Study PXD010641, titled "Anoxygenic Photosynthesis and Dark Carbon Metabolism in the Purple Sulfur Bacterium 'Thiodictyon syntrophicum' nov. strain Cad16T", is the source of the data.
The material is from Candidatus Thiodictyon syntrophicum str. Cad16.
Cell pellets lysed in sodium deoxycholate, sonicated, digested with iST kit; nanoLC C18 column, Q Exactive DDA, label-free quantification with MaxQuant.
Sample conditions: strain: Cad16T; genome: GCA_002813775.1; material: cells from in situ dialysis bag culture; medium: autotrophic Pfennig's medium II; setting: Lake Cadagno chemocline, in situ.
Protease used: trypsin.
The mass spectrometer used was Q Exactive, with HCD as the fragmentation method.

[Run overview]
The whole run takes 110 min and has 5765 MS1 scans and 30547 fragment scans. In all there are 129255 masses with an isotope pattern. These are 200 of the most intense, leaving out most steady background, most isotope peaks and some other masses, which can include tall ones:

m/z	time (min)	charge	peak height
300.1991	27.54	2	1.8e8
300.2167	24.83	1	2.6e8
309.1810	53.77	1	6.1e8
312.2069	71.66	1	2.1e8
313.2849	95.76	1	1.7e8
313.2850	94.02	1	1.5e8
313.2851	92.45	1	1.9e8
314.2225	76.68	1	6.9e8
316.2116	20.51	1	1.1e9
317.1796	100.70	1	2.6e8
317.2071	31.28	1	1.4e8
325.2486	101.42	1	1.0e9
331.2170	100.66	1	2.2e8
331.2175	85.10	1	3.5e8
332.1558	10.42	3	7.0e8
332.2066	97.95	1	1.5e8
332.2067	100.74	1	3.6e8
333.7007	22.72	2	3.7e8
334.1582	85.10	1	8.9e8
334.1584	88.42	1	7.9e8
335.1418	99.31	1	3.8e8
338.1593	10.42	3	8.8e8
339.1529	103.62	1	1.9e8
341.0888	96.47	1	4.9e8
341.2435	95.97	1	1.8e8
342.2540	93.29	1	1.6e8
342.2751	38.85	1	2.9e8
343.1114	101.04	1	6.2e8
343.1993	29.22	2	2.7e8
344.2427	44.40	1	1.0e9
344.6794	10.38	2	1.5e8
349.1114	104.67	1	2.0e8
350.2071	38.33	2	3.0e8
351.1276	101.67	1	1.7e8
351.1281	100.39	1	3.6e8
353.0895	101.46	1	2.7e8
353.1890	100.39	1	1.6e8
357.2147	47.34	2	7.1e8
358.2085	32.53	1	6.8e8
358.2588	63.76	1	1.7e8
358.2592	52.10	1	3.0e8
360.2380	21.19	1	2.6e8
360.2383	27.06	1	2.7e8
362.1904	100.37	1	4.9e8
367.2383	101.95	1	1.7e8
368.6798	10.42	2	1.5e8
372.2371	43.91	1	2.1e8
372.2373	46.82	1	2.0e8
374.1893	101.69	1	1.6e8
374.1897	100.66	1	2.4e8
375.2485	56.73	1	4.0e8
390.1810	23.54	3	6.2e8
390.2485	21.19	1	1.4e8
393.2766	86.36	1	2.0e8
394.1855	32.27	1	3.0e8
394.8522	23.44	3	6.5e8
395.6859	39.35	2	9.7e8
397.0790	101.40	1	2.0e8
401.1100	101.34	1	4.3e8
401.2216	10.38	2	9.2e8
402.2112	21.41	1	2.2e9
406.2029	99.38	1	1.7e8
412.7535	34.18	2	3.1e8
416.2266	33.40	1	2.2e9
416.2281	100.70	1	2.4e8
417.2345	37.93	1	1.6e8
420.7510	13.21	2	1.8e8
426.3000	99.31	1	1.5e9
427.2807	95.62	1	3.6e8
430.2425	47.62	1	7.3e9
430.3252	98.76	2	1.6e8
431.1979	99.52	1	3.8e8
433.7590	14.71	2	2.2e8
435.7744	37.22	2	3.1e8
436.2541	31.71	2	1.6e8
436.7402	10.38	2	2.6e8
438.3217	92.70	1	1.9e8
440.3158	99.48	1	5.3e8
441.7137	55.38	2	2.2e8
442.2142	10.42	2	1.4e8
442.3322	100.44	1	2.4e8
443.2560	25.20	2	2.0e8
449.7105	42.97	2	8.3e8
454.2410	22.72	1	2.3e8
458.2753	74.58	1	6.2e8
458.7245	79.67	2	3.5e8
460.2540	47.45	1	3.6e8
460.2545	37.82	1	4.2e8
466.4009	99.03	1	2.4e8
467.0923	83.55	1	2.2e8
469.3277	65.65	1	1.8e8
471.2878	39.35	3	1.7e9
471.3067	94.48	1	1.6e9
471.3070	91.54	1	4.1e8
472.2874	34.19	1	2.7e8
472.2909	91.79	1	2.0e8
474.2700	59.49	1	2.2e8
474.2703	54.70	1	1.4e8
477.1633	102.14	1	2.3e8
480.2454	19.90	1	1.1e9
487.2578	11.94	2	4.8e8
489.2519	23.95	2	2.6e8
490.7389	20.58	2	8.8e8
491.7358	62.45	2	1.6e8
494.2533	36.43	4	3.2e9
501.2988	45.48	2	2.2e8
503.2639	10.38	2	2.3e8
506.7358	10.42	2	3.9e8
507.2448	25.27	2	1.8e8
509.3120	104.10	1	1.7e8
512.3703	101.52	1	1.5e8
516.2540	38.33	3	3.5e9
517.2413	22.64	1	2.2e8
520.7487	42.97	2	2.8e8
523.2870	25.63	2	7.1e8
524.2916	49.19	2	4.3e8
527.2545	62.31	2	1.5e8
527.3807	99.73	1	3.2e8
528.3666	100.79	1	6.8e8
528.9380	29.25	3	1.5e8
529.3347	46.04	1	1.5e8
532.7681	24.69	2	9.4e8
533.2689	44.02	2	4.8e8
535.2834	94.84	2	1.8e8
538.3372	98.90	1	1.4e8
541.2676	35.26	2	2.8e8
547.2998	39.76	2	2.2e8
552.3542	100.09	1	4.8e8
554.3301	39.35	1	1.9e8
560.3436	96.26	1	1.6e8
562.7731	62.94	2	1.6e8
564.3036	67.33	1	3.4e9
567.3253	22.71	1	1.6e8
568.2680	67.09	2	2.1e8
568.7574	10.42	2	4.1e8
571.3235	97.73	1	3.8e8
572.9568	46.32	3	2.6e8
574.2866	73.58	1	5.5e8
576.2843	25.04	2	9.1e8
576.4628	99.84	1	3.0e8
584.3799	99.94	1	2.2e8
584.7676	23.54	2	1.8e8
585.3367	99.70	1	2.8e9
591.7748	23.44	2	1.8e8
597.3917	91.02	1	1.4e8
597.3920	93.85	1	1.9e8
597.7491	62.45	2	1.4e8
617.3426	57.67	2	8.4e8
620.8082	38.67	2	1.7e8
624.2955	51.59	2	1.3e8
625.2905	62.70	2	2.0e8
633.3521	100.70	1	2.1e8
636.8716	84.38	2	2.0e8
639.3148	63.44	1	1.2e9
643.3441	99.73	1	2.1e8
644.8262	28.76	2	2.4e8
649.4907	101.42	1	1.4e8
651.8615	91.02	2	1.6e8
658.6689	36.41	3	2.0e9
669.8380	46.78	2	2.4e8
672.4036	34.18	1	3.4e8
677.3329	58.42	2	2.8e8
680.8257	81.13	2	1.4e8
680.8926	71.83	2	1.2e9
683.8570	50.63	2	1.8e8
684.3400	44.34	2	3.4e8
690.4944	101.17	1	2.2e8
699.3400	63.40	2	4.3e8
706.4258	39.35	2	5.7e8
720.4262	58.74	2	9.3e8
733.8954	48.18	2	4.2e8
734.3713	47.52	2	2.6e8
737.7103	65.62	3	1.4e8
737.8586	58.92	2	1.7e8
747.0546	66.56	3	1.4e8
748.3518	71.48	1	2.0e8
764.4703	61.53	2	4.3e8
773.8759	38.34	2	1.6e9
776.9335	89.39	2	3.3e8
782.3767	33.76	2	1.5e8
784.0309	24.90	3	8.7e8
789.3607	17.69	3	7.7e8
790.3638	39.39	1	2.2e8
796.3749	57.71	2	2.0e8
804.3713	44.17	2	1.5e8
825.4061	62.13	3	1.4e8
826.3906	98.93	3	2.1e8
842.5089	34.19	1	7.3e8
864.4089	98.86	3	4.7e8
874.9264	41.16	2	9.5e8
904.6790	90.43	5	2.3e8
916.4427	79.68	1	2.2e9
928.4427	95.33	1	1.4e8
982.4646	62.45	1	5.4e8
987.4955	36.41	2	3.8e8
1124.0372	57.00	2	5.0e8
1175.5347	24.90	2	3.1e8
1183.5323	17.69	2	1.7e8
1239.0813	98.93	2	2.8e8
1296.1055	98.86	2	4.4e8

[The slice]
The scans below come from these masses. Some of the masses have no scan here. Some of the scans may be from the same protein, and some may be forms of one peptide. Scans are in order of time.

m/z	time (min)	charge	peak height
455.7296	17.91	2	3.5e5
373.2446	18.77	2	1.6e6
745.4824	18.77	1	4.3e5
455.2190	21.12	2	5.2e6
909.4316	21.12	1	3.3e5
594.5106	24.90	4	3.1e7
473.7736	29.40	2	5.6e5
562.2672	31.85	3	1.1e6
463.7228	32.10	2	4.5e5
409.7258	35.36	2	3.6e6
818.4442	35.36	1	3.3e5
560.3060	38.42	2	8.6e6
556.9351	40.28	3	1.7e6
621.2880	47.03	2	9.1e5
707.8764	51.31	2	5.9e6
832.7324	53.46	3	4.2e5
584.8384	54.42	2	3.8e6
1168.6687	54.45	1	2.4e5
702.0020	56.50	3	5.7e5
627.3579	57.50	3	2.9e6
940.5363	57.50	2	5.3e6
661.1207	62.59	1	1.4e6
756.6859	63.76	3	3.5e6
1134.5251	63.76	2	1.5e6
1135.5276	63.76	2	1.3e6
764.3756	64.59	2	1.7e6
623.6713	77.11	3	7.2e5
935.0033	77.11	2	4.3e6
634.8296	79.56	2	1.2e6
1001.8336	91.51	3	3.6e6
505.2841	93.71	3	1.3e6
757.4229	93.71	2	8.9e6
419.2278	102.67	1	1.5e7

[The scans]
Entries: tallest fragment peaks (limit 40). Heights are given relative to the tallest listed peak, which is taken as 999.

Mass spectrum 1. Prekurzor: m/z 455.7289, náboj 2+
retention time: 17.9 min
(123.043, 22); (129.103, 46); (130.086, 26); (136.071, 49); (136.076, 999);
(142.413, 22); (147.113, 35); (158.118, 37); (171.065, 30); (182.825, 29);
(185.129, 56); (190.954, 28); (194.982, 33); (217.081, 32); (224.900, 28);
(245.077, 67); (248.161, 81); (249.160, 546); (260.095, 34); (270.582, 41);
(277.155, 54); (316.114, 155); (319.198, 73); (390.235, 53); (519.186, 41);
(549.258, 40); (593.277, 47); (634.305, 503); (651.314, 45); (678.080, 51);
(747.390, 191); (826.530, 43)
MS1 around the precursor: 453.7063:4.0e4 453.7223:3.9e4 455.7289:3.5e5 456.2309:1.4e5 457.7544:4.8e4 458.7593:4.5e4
What each peak is: 129.10 = y1-H2O | 130.09 = y1-NH3 | 136.08 = imm. Y | 147.11 = y1 | 217.08 = int DE-CO | 245.08 = int DE | 248.16 = y2 | 249.16 = a2 | 277.16 = b2 | 316.11 = int DEA | 319.20 = y3 | 390.24 = y4 | 634.31 = y6 | 747.39 = y7
Match: YLDEAATK (prob. 99%)
Protein: Pilus assembly protein PilO (THSYN_10330, A0A2K8U6U3, Candidatus Thiodictyon)

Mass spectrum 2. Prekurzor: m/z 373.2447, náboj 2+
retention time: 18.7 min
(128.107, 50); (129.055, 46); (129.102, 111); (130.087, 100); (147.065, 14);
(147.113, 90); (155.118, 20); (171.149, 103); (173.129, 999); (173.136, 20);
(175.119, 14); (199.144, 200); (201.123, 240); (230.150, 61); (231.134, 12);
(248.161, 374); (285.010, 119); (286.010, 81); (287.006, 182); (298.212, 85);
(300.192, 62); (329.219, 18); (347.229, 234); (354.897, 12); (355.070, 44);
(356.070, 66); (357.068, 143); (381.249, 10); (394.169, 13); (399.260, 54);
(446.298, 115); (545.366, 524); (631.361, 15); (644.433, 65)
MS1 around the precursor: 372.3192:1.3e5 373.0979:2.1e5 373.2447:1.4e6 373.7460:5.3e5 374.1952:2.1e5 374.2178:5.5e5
What each peak is: 129.10 = y1-H2O | 130.09 = y1-NH3 | 147.11 = y1 | 171.15 = int VV-CO | 173.13 = a2 | 199.14 = int VV | 201.12 = b2 | 230.15 = y2-H2O | 231.13 = y2-NH3 | 248.16 = y2 | 298.21 = int VVV | 300.19 = b3 | 329.22 = y3-H2O | 347.23 = y3 | 381.25 = b4-H2O | 399.26 = b4 | 446.30 = y4 | 545.37 = y5 | 644.43 = y6
Match: TVVVVTK (prob. 99%)
Protein: OmpA-like domain-containing protein (THSYN_06965, A0A2K8U588, Candidatus Thiodictyon)

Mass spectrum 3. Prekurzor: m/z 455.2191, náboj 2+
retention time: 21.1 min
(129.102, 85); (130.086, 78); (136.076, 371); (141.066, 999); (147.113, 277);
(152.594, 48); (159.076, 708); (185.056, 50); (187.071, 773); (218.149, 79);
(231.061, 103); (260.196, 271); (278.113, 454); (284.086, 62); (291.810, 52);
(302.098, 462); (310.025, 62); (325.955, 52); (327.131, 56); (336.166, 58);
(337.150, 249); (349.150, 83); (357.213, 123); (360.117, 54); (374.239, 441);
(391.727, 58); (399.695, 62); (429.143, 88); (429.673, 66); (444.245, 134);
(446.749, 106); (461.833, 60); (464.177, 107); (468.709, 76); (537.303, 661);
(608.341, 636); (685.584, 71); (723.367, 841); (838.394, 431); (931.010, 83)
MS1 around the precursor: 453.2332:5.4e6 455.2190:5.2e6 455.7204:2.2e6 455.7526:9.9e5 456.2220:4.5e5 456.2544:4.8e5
What each peak is: 129.10 = y1-H2O | 130.09 = y1-NH3 | 136.08 = imm. Y | 147.11 = y1 | 159.08 = a2 | 187.07 = b2 | 231.06 = int DD | 260.20 = y2 | 278.11 = int YN | 284.09 = b3-H2O | 302.10 = b3 | 349.15 = int AYN | 357.21 = y3-NH3 | 374.24 = y3 | 464.18 = int DAYN | 537.30 = y4 | 608.34 = y5 | 723.37 = y6 | 838.39 = y7
Match: ADDAYNLK (prob. 99%)
Protein: OmpA-like domain-containing protein (THSYN_06965, A0A2K8U588, Candidatus Thiodictyon)

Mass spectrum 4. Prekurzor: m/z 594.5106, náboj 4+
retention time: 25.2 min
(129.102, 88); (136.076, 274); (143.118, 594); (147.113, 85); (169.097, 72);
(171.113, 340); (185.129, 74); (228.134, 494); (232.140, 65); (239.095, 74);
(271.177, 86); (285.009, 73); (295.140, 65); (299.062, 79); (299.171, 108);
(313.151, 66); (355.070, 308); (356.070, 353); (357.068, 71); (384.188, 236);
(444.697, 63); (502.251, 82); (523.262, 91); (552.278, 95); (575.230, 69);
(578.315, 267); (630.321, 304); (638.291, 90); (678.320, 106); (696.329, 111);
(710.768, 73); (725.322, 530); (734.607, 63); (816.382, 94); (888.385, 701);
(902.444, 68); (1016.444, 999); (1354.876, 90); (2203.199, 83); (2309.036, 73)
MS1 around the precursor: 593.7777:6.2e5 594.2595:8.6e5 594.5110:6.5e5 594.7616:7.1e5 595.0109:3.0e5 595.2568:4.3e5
What each peak is: none
Match: no confident match

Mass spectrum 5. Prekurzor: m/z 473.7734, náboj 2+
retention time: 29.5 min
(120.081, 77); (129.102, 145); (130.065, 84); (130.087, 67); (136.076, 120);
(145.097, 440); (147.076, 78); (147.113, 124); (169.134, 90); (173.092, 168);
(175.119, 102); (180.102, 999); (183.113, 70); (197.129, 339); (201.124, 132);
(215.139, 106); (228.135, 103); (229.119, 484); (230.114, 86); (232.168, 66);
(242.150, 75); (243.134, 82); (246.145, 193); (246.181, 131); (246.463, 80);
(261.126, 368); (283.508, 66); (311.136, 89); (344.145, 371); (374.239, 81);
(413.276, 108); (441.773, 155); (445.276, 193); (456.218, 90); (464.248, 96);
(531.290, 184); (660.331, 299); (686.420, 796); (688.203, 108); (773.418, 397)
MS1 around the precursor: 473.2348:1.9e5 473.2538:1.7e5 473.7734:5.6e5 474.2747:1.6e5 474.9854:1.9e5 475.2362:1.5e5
What each peak is: 129.10 = y1-H2O | 130.09 = y1-NH3 | 147.11 = y1 | 197.13 = b2-CH4SO | 246.18 = y2 | 261.13 = b2 | 374.24 = y3 | 441.77 = precursor-CH4SO++ | 445.28 = y4 | 686.42 = y6
Match: LM[Oxidation]LQAQVK (prob. 99%)
Protein: Pilus assembly protein PilO (THSYN_10330, A0A2K8U6U3, Candidatus Thiodictyon)

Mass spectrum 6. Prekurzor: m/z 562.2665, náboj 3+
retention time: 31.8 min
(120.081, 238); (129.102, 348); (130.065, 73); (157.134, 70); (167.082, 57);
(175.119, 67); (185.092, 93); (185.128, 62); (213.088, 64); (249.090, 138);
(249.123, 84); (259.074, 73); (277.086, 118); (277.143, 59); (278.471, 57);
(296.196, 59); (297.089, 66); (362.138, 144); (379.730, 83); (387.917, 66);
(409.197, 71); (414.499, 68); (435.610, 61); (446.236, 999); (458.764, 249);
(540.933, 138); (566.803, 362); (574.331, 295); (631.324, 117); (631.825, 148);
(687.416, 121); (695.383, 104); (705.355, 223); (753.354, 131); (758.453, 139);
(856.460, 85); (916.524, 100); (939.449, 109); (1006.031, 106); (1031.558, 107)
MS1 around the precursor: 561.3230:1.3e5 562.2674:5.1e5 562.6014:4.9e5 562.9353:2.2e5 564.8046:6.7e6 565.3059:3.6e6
What each peak is: 120.08 = imm. F | 157.13 = int AL-CO | 167.08 = int PS-H2O | 175.12 = y1 | 185.09 = int PS | 185.13 = int AL | 213.09 = b2-CH4SO | 249.09 = a2 | 259.07 = b2-H2O | 277.09 = b2 | 379.73 = y7++ | 446.24 = y4 | 458.76 = y9++ | 540.93 = precursor-CH4SO+++ | 566.80 = y11++ | 574.33 = y5 | 631.32 = y12++ | 631.83 = y12++ iso1 | 687.42 = y6 | 758.45 = y7 | 916.52 = y9 | 1031.56 = y10
Match: M[Oxidation]EFETDSAALKPSSR (prob. 99%)
Protein: OmpA-like domain-containing protein (THSYN_06965, A0A2K8U588, Candidatus Thiodictyon)

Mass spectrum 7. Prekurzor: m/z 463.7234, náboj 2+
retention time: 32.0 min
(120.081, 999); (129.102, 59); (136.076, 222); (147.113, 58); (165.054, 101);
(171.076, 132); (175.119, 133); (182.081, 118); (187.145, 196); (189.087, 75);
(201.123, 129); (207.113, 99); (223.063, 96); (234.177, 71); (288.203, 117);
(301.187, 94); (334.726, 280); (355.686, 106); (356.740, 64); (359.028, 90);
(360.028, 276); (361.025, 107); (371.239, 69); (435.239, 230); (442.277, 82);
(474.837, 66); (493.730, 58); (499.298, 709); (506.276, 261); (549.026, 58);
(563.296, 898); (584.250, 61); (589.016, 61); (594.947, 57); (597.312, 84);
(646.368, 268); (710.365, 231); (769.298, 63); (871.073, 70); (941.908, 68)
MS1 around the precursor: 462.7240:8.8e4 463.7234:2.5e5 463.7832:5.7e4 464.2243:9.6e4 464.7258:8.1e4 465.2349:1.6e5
What each peak is: 120.08 = imm. F | 175.12 = y1 | 189.09 = a2 | 288.20 = y2 | 355.69 = y6++ | 371.24 = y3-CH4SO | 435.24 = y3 | 442.28 = y4-CH4SO | 499.30 = y5-CH4SO | 506.28 = y4 | 563.30 = y5 | 646.37 = y6-CH4SO | 710.37 = y6
Match: ESFGAM[Oxidation]LR (prob. 99%)
Protein: Pilus assembly protein PilO (THSYN_10330, A0A2K8U6U3, Candidatus Thiodictyon)

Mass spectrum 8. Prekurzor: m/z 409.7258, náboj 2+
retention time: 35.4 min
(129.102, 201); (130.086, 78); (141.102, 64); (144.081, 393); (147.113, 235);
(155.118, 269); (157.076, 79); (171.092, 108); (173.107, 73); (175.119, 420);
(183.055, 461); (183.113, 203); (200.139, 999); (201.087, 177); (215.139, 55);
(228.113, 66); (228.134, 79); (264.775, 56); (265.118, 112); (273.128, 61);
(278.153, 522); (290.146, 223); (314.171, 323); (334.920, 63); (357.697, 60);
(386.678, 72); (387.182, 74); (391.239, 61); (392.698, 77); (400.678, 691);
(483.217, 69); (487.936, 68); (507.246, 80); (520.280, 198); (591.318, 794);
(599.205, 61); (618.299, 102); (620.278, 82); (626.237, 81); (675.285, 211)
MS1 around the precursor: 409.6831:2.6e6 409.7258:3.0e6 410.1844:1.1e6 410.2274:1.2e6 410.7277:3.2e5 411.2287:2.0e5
What each peak is: 129.10 = y1-H2O | 130.09 = y1-NH3 | 147.11 = y1 | 200.14 = a2 | 228.13 = b2 | 278.15 = y2 | 314.17 = int IAE | 391.24 = y3 | 520.28 = y4 | 591.32 = y5
Match: NIAEIMK (prob. 90%)
Protein: OmpA-like domain-containing protein (THSYN_06965, A0A2K8U588, Candidatus Thiodictyon)

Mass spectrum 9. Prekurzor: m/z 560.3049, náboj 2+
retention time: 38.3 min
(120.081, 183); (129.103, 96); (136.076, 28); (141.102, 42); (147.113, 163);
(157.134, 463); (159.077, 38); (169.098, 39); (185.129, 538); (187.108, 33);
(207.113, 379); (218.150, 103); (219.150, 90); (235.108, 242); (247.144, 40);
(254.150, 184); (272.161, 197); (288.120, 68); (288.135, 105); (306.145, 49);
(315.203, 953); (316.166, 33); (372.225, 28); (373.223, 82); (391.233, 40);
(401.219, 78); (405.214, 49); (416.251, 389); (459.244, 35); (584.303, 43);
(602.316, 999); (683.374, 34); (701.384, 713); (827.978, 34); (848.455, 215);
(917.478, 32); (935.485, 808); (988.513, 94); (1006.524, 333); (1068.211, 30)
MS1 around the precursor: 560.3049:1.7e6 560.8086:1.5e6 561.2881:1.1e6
What each peak is: 120.08 = imm. F | 129.10 = y1-H2O | 141.10 = int PA-CO | 147.11 = y1 | 157.13 = a2 | 159.08 = int AS | 169.10 = int PA | 185.13 = b2 | 207.11 = int SF-CO | 218.15 = y2 | 219.15 = int FV-CO | 235.11 = int SF | 247.14 = int FV | 254.15 = b3-H2O | 272.16 = b3 | 288.12 = int GET | 288.14 = int ASF-H2O | 306.15 = int ASF | 315.20 = y3 | 401.22 = b4-H2O | 405.21 = int ASFV | 416.25 = y4 | 459.24 = y9-H2O++ | 584.30 = y6-H2O | 602.32 = y6 | 683.37 = y7-H2O | 701.38 = y7 | 848.46 = y8 | 917.48 = y9-H2O | 935.49 = y9 | 988.51 = y10-H2O | 1006.52 = y10
Match: IASFVGETPAK (prob. 99%)
Protein: OmpA-like domain-containing protein (THSYN_06965, A0A2K8U588, Candidatus Thiodictyon)

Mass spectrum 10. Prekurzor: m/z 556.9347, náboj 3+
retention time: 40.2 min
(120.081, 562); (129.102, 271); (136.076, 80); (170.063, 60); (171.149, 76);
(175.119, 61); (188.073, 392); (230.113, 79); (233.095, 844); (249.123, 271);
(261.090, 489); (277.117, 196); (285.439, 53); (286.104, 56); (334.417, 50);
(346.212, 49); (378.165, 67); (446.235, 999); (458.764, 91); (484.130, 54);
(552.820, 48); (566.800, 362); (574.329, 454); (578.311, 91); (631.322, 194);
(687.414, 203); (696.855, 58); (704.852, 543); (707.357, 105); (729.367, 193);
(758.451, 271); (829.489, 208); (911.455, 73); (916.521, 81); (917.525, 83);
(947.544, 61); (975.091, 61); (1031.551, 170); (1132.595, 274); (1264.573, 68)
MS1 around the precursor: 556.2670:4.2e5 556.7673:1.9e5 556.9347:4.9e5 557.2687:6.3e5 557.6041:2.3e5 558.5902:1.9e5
Against scan 6, this peptide measures about 16.00 Da lighter. Shared peaks include scan 6's y5, y6, y7, y9, y9++, y10, y11++ and y12++. Moved by the same mass: scan 6's b2 to 261.09.
What each peak is: 120.08 = imm. F | 175.12 = y1 | 230.11 = int SAA | 233.10 = a2 | 249.12 = int EF-CO | 261.09 = b2 | 277.12 = int EF | 378.17 = int FET | 446.24 = y4 | 458.76 = y9++ | 566.80 = y11++ | 574.33 = y5 | 631.32 = y12++ | 687.41 = y6 | 704.85 = y13++ | 758.45 = y7 | 829.49 = y8 | 916.52 = y9 | 917.53 = y9 iso1 | 1031.55 = y10 | 1132.60 = y11
Match: MEFETDSAALKPSSR (prob. 99%)
Protein: OmpA-like domain-containing protein (THSYN_06965, A0A2K8U588, Candidatus Thiodictyon)

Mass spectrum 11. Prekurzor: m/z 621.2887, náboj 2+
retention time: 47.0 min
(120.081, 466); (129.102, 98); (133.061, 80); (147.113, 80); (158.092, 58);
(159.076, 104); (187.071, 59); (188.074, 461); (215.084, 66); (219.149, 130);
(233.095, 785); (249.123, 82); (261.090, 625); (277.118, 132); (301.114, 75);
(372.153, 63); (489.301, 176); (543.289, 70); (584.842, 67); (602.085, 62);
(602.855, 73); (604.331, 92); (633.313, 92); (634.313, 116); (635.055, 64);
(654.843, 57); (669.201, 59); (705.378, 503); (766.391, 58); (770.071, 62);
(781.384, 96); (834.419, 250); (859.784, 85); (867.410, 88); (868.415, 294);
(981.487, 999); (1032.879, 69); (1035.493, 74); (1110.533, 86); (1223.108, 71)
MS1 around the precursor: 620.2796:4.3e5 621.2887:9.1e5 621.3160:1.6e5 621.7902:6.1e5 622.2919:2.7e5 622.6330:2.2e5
Against scan 10, the neutral mass is about 427.22 Da lighter. Shared peaks include scan 10's b2. Shifted by that mass: that scan's y5 to 147.11 (y1 here), y9 to 489.30 (y5 here), y10 to 604.33 (y6 here), y11 to 705.38 (y7 here).
What each peak is: 120.08 = imm. F | 129.10 = y1-H2O | 147.11 = y1 | 159.08 = int SA | 233.10 = a2 | 249.12 = int EF-CO | 261.09 = b2 | 277.12 = int EF | 489.30 = y5 | 604.33 = y6 | 705.38 = y7 | 834.42 = y8 | 981.49 = y9 | 1110.53 = y10
Match: MEFETDSAALK (prob. 99%)
Protein: OmpA-like domain-containing protein (THSYN_06965, A0A2K8U588, Candidatus Thiodictyon)

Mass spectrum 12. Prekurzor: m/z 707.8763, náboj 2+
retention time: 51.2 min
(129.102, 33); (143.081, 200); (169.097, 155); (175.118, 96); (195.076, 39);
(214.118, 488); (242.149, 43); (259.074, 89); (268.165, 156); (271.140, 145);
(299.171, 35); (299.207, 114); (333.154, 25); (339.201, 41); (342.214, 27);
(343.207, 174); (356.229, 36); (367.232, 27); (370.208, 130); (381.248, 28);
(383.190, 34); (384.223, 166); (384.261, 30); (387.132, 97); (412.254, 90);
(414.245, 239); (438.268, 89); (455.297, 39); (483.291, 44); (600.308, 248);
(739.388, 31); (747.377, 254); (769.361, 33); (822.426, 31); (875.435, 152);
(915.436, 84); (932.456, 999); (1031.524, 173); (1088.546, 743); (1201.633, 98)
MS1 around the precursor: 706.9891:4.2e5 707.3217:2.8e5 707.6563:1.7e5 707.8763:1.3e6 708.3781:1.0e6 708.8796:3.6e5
What each peak is: 143.08 = b2 | 169.10 = int AP | 175.12 = y1 | 214.12 = b3 | 242.15 = int ALG | 333.15 = int GQF | 343.21 = y3 | 356.23 = a5 | 384.22 = b5 | 414.25 = y4 | 455.30 = a6 | 483.29 = b6 | 600.31 = y6 | 747.38 = y7 | 875.44 = y8 | 915.44 = y9-NH3 | 932.46 = y9 | 1031.52 = y10 | 1088.55 = y11 | 1201.63 = y12
Match: AAALGVGQFGEAPAR (prob. 99%)
Protein: OmpA-like domain-containing protein (THSYN_06965, A0A2K8U588, Candidatus Thiodictyon)

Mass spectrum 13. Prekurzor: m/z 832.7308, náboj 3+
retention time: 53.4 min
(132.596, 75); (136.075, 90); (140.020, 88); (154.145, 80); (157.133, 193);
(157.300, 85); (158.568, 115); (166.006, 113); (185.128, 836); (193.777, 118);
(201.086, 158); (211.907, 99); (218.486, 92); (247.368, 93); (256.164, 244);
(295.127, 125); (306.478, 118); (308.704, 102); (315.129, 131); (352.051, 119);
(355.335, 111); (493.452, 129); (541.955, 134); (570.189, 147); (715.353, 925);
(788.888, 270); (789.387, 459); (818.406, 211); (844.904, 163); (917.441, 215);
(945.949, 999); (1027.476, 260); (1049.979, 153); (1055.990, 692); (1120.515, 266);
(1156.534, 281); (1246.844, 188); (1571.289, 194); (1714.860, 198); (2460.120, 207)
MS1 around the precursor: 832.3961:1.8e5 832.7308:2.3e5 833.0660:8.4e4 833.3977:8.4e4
What each peak is: 136.08 = imm. Y | 157.13 = a2 | 185.13 = b2 | 201.09 = int AE | 256.16 = b3 | 315.13 = int GEQ | 715.35 = y13++ | 788.89 = y14++ | 789.39 = y14++ iso1 | 818.41 = y7 | 917.44 = y16++ | 945.95 = y17++ | 1027.48 = y18++ | 1055.99 = y19++ | 1120.52 = y20++
Match: LAAEGYGEQFPIATNDTEEGRAR via the M+1 peak (prob. 90%)
Protein: OmpA-like domain-containing protein (THSYN_06965, A0A2K8U588, Candidatus Thiodictyon)

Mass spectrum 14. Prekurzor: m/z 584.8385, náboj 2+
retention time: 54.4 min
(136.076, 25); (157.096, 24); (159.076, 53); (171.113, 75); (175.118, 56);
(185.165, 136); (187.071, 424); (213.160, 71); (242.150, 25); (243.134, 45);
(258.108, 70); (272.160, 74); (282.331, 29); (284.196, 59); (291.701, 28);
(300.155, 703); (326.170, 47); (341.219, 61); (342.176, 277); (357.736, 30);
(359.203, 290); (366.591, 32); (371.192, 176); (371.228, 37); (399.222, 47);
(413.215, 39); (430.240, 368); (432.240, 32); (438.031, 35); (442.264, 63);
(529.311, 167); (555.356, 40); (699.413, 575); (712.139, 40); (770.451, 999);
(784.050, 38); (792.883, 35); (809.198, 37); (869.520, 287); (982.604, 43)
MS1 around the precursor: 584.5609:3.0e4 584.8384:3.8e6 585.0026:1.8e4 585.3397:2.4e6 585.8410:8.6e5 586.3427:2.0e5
What each peak is: 157.10 = int GV | 159.08 = a2 | 171.11 = int VA | 175.12 = y1 | 185.17 = int LV-CO | 187.07 = b2 | 213.16 = int LV | 242.15 = int ALG | 243.13 = int EL | 272.16 = a3 | 284.20 = int LVA | 300.16 = b3 | 341.22 = int VALG | 342.18 = y3-NH3 | 359.20 = y3 | 371.23 = a4 | 399.22 = b4 | 413.22 = y4-NH3 | 430.24 = y4 | 529.31 = y5 | 699.41 = y7 | 770.45 = y8 | 869.52 = y9 | 982.60 = y10
Match: GELVALGVAPSR (prob. 99%)
Protein: OmpA-like domain-containing protein (THSYN_06965, A0A2K8U588, Candidatus Thiodictyon)

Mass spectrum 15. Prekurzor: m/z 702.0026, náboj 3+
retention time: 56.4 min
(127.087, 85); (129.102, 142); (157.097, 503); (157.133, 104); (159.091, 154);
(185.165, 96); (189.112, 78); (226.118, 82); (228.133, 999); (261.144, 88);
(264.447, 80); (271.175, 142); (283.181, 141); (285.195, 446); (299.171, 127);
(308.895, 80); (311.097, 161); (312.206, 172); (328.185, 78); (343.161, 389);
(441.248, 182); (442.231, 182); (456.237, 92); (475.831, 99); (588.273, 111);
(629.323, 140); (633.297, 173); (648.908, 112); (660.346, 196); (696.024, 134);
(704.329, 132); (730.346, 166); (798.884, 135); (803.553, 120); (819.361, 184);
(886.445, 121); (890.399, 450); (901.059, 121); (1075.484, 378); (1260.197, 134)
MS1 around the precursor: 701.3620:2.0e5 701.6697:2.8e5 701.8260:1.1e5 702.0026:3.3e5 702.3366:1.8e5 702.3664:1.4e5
What each peak is: 129.10 = a2 | 157.10 = b2 | 159.09 = imm. W | 226.12 = int APG | 228.13 = b3 | 271.18 = a4 | 299.17 = b4 | 633.30 = y6 | 704.33 = y7 | 819.36 = y8 | 886.45 = b11 | 890.40 = y9 | 1075.48 = y12
Match: GVAAPGAYGAAAAGGAADADGGAWK via the M+1 peak (prob. 90%)
Protein: OmpA-like domain-containing protein (THSYN_06965, A0A2K8U588, Candidatus Thiodictyon)

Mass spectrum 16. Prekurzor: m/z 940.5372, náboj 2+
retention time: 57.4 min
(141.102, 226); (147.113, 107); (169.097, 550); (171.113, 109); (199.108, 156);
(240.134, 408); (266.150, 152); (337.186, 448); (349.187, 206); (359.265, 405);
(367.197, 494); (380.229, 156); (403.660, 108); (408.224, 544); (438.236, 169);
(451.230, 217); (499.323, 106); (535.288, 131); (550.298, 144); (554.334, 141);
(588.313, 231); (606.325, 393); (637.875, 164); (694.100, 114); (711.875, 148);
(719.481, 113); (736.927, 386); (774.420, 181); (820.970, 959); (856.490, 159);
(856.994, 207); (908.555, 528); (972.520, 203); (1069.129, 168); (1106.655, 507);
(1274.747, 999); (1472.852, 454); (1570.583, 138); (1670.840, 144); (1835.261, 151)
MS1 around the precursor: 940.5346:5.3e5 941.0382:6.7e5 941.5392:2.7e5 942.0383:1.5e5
What each peak is: 141.10 = a2 | 147.11 = y1 | 169.10 = b2 | 171.11 = int AV | 199.11 = int PT | 240.13 = b3 | 266.15 = int PAP | 337.19 = b4 | 359.27 = y3 | 367.20 = int PAPT | 380.23 = a5 | 408.22 = b5 | 451.23 = int PGPAGA | 535.29 = int PAPAPT | 588.31 = b7-H2O | 606.33 = b7 | 637.88 = y14++ | 736.93 = y16++ | 774.42 = b9 | 820.97 = y18++ | 856.49 = y19++ | 856.99 = y19++ iso1 | 908.56 = y10 | 972.52 = b11 | 1106.66 = y12 | 1274.75 = y14 | 1472.85 = y16
Match: APAPAPTPAPTPGPAGAVLVK (prob. 90%)
Protein: OmpA-like domain-containing protein (THSYN_06965, A0A2K8U588, Candidatus Thiodictyon)

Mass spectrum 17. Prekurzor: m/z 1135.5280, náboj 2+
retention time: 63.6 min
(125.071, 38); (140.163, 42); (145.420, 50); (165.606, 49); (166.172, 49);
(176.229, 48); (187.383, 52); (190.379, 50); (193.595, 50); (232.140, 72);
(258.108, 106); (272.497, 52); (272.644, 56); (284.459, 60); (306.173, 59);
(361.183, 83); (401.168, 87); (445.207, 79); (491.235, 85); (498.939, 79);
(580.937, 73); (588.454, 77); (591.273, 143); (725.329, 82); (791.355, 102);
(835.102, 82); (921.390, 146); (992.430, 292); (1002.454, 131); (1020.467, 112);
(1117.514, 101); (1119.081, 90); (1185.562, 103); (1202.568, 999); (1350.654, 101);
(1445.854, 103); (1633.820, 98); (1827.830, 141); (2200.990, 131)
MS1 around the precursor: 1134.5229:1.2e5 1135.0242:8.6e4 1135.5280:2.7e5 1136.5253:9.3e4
What each peak is: 232.14 = y2 | 258.11 = int EQ | 361.18 = y3 | 591.27 = y5 | 791.36 = b8 | 921.39 = y8 | 992.43 = y9 | 1202.57 = y11
Match: LAAEGYGEQFPIATNDTEEGR via the M+2 peak (prob. 90%)
Protein: OmpA-like domain-containing protein (THSYN_06965, A0A2K8U588, Candidatus Thiodictyon)

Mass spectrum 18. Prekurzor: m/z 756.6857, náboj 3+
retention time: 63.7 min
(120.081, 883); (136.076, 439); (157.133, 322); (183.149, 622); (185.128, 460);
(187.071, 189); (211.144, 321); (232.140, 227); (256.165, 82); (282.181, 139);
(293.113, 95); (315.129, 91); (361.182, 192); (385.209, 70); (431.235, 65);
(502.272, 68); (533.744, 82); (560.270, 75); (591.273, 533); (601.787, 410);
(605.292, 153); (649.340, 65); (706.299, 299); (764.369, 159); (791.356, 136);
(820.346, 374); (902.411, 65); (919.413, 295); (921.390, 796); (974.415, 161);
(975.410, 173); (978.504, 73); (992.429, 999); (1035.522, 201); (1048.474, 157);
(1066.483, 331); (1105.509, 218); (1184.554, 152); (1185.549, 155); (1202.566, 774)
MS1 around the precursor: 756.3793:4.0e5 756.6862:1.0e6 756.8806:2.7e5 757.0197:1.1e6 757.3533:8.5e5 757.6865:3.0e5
What each peak is: 120.08 = imm. F | 136.08 = imm. Y | 157.13 = a2 | 183.15 = int PI-CO | 185.13 = b2 | 187.07 = int EG | 211.14 = int PI | 232.14 = y2 | 256.17 = b3 | 282.18 = int PIA | 315.13 = int GEQ | 361.18 = y3 | 385.21 = b4 | 591.27 = y5 | 601.79 = y11++ | 605.29 = b6 | 706.30 = y6 | 791.36 = b8 | 820.35 = y7 | 919.41 = b9 | 921.39 = y8 | 974.42 = y9-H2O | 975.41 = y9-NH3 | 992.43 = y9 | 1048.47 = b10-H2O | 1066.48 = b10 | 1105.51 = y10 | 1184.55 = y11-H2O | 1185.55 = y11-NH3 | 1202.57 = y11
Match: LAAEGYGEQFPIATNDTEEGR (prob. 99%)
Protein: OmpA-like domain-containing protein (THSYN_06965, A0A2K8U588, Candidatus Thiodictyon)
Probably co-isolated: AIYEGTLDFAAGQR/2 at m/z 756.38, with 431.24 = y4 | 502.27 = y5 | 649.34 = y6 | 764.37 = y7 | 978.50 = y9 | 1035.52 = y10

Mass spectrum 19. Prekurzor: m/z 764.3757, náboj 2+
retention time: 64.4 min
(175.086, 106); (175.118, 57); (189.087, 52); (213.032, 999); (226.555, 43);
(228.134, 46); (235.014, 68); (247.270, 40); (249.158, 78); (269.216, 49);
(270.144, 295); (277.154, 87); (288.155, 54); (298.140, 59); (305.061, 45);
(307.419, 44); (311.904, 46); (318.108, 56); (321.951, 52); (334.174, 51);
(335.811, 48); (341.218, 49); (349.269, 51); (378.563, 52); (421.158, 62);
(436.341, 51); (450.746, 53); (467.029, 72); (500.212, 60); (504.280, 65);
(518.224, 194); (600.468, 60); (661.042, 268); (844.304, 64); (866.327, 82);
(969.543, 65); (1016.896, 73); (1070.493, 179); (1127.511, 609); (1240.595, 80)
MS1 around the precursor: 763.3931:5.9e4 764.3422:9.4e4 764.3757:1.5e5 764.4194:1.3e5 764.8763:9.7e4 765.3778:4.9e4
What each peak is: 175.12 = y1 | 189.09 = b2 | 270.14 = b3-H2O | 288.16 = b3 | 1070.49 = y9 | 1127.51 = y10 | 1240.60 = y11
Match: TSVIGPNTSFSFDR (prob. 90%)
Protein: OmpA-like domain-containing protein (THSYN_06965, A0A2K8U588, Candidatus Thiodictyon)

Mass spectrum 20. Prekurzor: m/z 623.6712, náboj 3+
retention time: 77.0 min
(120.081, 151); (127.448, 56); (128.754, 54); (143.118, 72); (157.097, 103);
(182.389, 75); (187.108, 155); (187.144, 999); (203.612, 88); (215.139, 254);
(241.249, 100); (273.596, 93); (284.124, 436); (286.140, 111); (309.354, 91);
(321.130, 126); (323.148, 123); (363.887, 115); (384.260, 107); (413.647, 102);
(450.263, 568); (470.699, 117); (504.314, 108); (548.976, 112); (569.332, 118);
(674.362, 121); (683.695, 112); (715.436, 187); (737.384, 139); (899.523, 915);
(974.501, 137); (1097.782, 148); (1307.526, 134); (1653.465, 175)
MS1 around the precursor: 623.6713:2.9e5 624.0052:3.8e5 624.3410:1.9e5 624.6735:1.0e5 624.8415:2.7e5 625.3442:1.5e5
What each peak is: 187.14 = a2 | 215.14 = b2 | 284.12 = int PAD | 286.14 = int ADV | 450.26 = y9++ | 715.44 = y7 | 737.38 = b8-H2O | 899.52 = y9
Match: TIGTPADVAGSPSGLADLVK (prob. 60%)
Protein: OmpA-like domain-containing protein (THSYN_06965, A0A2K8U588, Candidatus Thiodictyon), if the peptide is right

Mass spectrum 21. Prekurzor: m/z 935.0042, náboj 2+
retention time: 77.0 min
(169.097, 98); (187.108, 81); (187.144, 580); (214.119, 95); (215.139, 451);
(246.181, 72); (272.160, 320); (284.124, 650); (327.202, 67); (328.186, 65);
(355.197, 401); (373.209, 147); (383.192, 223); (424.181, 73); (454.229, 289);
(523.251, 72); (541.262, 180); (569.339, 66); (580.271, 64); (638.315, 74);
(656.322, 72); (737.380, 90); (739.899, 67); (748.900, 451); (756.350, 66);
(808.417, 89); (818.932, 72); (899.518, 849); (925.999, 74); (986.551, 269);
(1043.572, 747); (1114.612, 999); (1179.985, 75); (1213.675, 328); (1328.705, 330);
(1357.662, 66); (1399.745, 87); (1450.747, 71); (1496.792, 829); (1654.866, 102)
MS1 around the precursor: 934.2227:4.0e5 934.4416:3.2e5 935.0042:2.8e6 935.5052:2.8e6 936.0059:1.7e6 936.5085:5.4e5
What each peak is: 169.10 = int PA | 187.14 = a2 | 215.14 = b2 | 246.18 = y2 | 272.16 = b3 | 284.12 = int PAD | 328.19 = int DLV | 355.20 = b4-H2O | 373.21 = b4 | 383.19 = int PADV | 454.23 = int PADVA | 541.26 = int PSGLAD | 638.32 = b7-H2O | 656.32 = b7 | 737.38 = b8-H2O | 739.90 = y16-H2O++ | 748.90 = y16++ | 808.42 = b9-H2O | 818.93 = y18-H2O++ | 899.52 = y9 | 926.00 = precursor-H2O++ | 986.55 = y10 | 1043.57 = y11 | 1114.61 = y12 | 1213.68 = y13 | 1328.71 = y14 | 1399.75 = y15 | 1496.79 = y16 | 1654.87 = y18
Match: TIGTPADVAGSPSGLADLVK (prob. 99%)
Protein: OmpA-like domain-containing protein (THSYN_06965, A0A2K8U588, Candidatus Thiodictyon)

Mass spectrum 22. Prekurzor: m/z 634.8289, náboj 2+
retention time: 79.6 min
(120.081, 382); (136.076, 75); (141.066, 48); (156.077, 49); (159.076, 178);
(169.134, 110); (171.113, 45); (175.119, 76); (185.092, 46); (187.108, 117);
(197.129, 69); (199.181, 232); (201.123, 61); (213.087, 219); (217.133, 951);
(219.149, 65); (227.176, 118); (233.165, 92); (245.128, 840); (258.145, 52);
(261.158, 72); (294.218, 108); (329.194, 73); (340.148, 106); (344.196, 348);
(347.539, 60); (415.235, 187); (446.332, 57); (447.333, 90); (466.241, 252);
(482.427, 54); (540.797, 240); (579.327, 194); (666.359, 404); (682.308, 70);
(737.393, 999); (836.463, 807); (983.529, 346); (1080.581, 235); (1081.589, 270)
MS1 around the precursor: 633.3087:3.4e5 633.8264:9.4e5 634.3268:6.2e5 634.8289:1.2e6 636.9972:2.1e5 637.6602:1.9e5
What each peak is: 120.08 = imm. F | 159.08 = a2 | 171.11 = int VA | 175.12 = y1 | 201.12 = int SL | 233.17 = int LF-CO | 245.13 = y2-NH3 | 258.15 = int VAS | 261.16 = int LF | 344.20 = int PFV | 415.24 = int PFVA | 466.24 = y4 | 540.80 = y10++ | 579.33 = y5 | 666.36 = y6 | 737.39 = y7 | 836.46 = y8 | 983.53 = y9 | 1080.58 = y10 | 1081.59 = y10 iso1
Match: GEPFVASLFGSR via the M+2 peak (prob. 99%)
Protein: OmpA-like domain-containing protein (THSYN_06965, A0A2K8U588, Candidatus Thiodictyon)

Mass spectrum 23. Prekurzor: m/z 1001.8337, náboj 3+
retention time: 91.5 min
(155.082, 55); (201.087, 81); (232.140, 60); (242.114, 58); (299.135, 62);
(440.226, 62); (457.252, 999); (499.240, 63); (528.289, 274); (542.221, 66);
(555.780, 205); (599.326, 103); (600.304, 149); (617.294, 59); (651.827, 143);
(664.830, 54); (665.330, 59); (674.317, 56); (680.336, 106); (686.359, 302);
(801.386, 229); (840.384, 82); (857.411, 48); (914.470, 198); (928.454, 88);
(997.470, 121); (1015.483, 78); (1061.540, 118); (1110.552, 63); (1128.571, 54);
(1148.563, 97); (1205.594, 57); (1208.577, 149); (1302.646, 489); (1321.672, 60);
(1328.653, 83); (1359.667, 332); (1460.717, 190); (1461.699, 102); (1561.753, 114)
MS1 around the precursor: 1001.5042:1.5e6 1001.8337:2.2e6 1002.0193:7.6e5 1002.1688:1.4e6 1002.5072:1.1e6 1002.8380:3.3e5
What each peak is: 155.08 = int GP | 201.09 = int AE | 232.14 = y2 | 242.11 = int PGS | 299.14 = int GPGS | 440.23 = y4-NH3 | 457.25 = y4 | 528.29 = y5 | 542.22 = b7-NH3 | 599.33 = y6 | 617.29 = int PGSFLD | 651.83 = y13++ | 680.34 = y14++ | 686.36 = y7 | 801.39 = y8 | 840.38 = b10-NH3 | 857.41 = b10 | 914.47 = y9 | 928.45 = b11 | 997.47 = b12-H2O | 1015.48 = b12 | 1061.54 = y10 | 1110.55 = b13-H2O | 1128.57 = b13 | 1148.56 = y11 | 1205.59 = y12 | 1302.65 = y13 | 1328.65 = b15 | 1359.67 = y14 | 1460.72 = y15 | 1561.75 = y16
Match: QAGSTGGLNAASIAELTTGPGSFLDSAAPQGR via the M+1 peak (prob. 99%)
Protein: OmpA-like domain-containing protein (THSYN_06965, A0A2K8U588, Candidatus Thiodictyon)

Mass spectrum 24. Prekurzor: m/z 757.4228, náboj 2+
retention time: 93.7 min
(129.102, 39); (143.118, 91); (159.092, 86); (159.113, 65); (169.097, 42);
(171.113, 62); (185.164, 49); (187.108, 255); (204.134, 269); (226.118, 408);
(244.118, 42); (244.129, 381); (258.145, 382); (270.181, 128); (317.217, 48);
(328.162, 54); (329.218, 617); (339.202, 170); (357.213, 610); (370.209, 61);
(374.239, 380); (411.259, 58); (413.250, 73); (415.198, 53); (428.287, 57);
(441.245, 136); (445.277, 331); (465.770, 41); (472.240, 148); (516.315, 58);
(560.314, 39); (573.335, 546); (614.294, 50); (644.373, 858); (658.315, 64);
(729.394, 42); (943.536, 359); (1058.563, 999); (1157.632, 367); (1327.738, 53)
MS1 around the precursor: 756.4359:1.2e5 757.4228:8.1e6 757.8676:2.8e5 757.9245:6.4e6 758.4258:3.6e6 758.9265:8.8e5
What each peak is: 129.10 = y1-H2O | 143.12 = int GL-CO | 159.09 = imm. W | 159.11 = a2 | 169.10 = b2-H2O | 171.11 = int GL | 187.11 = b2 | 204.13 = y2 | 226.12 = b3-H2O | 244.13 = b3 | 258.15 = int SGL | 270.18 = int GLV | 317.22 = y3 | 329.22 = a4 | 339.20 = b4-H2O | 357.21 = b4 | 374.24 = y4 | 415.20 = int DWL | 445.28 = y5 | 516.32 = y6 | 573.34 = y7 | 644.37 = y8 | 943.54 = y10 | 1058.56 = y11 | 1157.63 = y12 | 1327.74 = y14
Match: VSGLVDWLAGAAGIGK (prob. 99%)
Protein: OmpA-like domain-containing protein (THSYN_06965, A0A2K8U588, Candidatus Thiodictyon)

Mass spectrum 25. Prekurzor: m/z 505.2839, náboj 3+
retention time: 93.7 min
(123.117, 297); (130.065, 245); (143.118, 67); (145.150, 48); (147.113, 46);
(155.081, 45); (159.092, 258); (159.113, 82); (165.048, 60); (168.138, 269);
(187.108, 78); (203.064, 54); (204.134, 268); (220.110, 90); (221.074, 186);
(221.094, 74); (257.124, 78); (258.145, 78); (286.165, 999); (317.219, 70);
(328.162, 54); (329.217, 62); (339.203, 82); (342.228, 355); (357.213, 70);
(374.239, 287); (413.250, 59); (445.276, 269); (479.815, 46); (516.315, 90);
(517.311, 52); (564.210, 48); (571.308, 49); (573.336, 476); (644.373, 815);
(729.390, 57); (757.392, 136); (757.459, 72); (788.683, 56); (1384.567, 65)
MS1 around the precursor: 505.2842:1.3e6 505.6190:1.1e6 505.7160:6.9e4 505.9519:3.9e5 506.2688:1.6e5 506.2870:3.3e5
Same neutral mass as scan 24, in a different charge state and at about the same time. Recurring here: that scan's b4, y2, y3, y4, y5, y6, y7 and y8.
What each peak is: 147.11 = y1 | 159.09 = imm. W | 159.11 = y3++ | 187.11 = b2 | 204.13 = y2 | 257.12 = int GAAG | 258.15 = int SGL | 317.22 = y3 | 329.22 = a4 | 339.20 = b4-H2O | 357.21 = b4 | 374.24 = y4 | 445.28 = y5 | 516.32 = y6 | 571.31 = b6 | 573.34 = y7 | 644.37 = y8 | 729.39 = a7 | 757.39 = b7 | 757.46 = y9
Match: VSGLVDWLAGAAGIGK (prob. 99%)
Protein: OmpA-like domain-containing protein (THSYN_06965, A0A2K8U588, Candidatus Thiodictyon)

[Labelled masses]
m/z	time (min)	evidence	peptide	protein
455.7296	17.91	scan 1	YLDEAATK	Pilus assembly protein PilO (A0A2K8U6U3)
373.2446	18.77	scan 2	TVVVVTK	OmpA-like domain-containing protein (A0A2K8U588)
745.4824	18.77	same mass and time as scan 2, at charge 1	TVVVVTK	OmpA-like domain-containing protein (A0A2K8U588)
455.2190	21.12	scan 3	ADDAYNLK	OmpA-like domain-containing protein (A0A2K8U588)
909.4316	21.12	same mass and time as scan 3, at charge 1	ADDAYNLK	OmpA-like domain-containing protein (A0A2K8U588)
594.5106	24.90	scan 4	unknown	-
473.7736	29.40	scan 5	LM[Oxidation]LQAQVK	Pilus assembly protein PilO (A0A2K8U6U3)
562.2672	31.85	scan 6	M[Oxidation]EFETDSAALKPSSR	OmpA-like domain-containing protein (A0A2K8U588)
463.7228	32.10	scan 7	ESFGAM[Oxidation]LR	Pilus assembly protein PilO (A0A2K8U6U3)
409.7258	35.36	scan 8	NIAEIMK	OmpA-like domain-containing protein (A0A2K8U588)
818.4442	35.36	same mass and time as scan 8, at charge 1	NIAEIMK	OmpA-like domain-containing protein (A0A2K8U588)
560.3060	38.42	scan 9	IASFVGETPAK	OmpA-like domain-containing protein (A0A2K8U588)
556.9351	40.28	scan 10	MEFETDSAALKPSSR	OmpA-like domain-containing protein (A0A2K8U588)
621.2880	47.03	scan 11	MEFETDSAALK	OmpA-like domain-containing protein (A0A2K8U588)
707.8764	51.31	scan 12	AAALGVGQFGEAPAR	OmpA-like domain-containing protein (A0A2K8U588)
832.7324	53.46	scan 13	LAAEGYGEQFPIATNDTEEGRAR via the M+1 peak	OmpA-like domain-containing protein (A0A2K8U588)
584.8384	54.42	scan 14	GELVALGVAPSR	OmpA-like domain-containing protein (A0A2K8U588)
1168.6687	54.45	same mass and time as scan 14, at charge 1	GELVALGVAPSR	OmpA-like domain-containing protein (A0A2K8U588)
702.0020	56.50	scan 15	GVAAPGAYGAAAAGGAADADGGAWK via the M+1 peak	OmpA-like domain-containing protein (A0A2K8U588)
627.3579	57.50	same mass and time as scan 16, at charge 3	APAPAPTPAPTPGPAGAVLVK	OmpA-like domain-containing protein (A0A2K8U588)
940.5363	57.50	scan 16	APAPAPTPAPTPGPAGAVLVK	OmpA-like domain-containing protein (A0A2K8U588)
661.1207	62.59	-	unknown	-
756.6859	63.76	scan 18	LAAEGYGEQFPIATNDTEEGR	OmpA-like domain-containing protein (A0A2K8U588)
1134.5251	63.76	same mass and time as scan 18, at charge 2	LAAEGYGEQFPIATNDTEEGR	OmpA-like domain-containing protein (A0A2K8U588)
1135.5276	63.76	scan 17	LAAEGYGEQFPIATNDTEEGR via the M+2 peak	OmpA-like domain-containing protein (A0A2K8U588)
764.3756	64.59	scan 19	TSVIGPNTSFSFDR	OmpA-like domain-containing protein (A0A2K8U588)
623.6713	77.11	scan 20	TIGTPADVAGSPSGLADLVK (uncertain)	OmpA-like domain-containing protein (A0A2K8U588), if the peptide is right
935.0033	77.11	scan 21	TIGTPADVAGSPSGLADLVK	OmpA-like domain-containing protein (A0A2K8U588)
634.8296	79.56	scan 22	GEPFVASLFGSR via the M+2 peak	OmpA-like domain-containing protein (A0A2K8U588)
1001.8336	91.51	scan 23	QAGSTGGLNAASIAELTTGPGSFLDSAAPQGR via the M+1 peak	OmpA-like domain-containing protein (A0A2K8U588)
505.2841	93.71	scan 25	VSGLVDWLAGAAGIGK	OmpA-like domain-containing protein (A0A2K8U588)
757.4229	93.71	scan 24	VSGLVDWLAGAAGIGK	OmpA-like domain-containing protein (A0A2K8U588)
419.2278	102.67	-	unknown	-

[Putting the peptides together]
- Scans 1, 5 and 7: 3 peptides of Pilus assembly protein PilO (THSYN_10330, A0A2K8U6U3, Candidatus Thiodictyon). These scans cover residues 85-92, 183-190 and 194-201 of its 201 residues.
- Scans 2, 3, 6, 8, 9, 10, 11, 12, 13, 14, 15, 16, 17, 18, 19, 21, 22, 23, 24 and 25: 17 peptides of OmpA-like domain-containing protein (THSYN_06965, A0A2K8U588, Candidatus Thiodictyon). These scans cover residues 21-31, 73-92, 94-121, 142-188, 234-258, 305-325, 353-381, 386-392, 409-416, 427-461 and 465-471 of its 472 residues. Scan 20 may belong here too.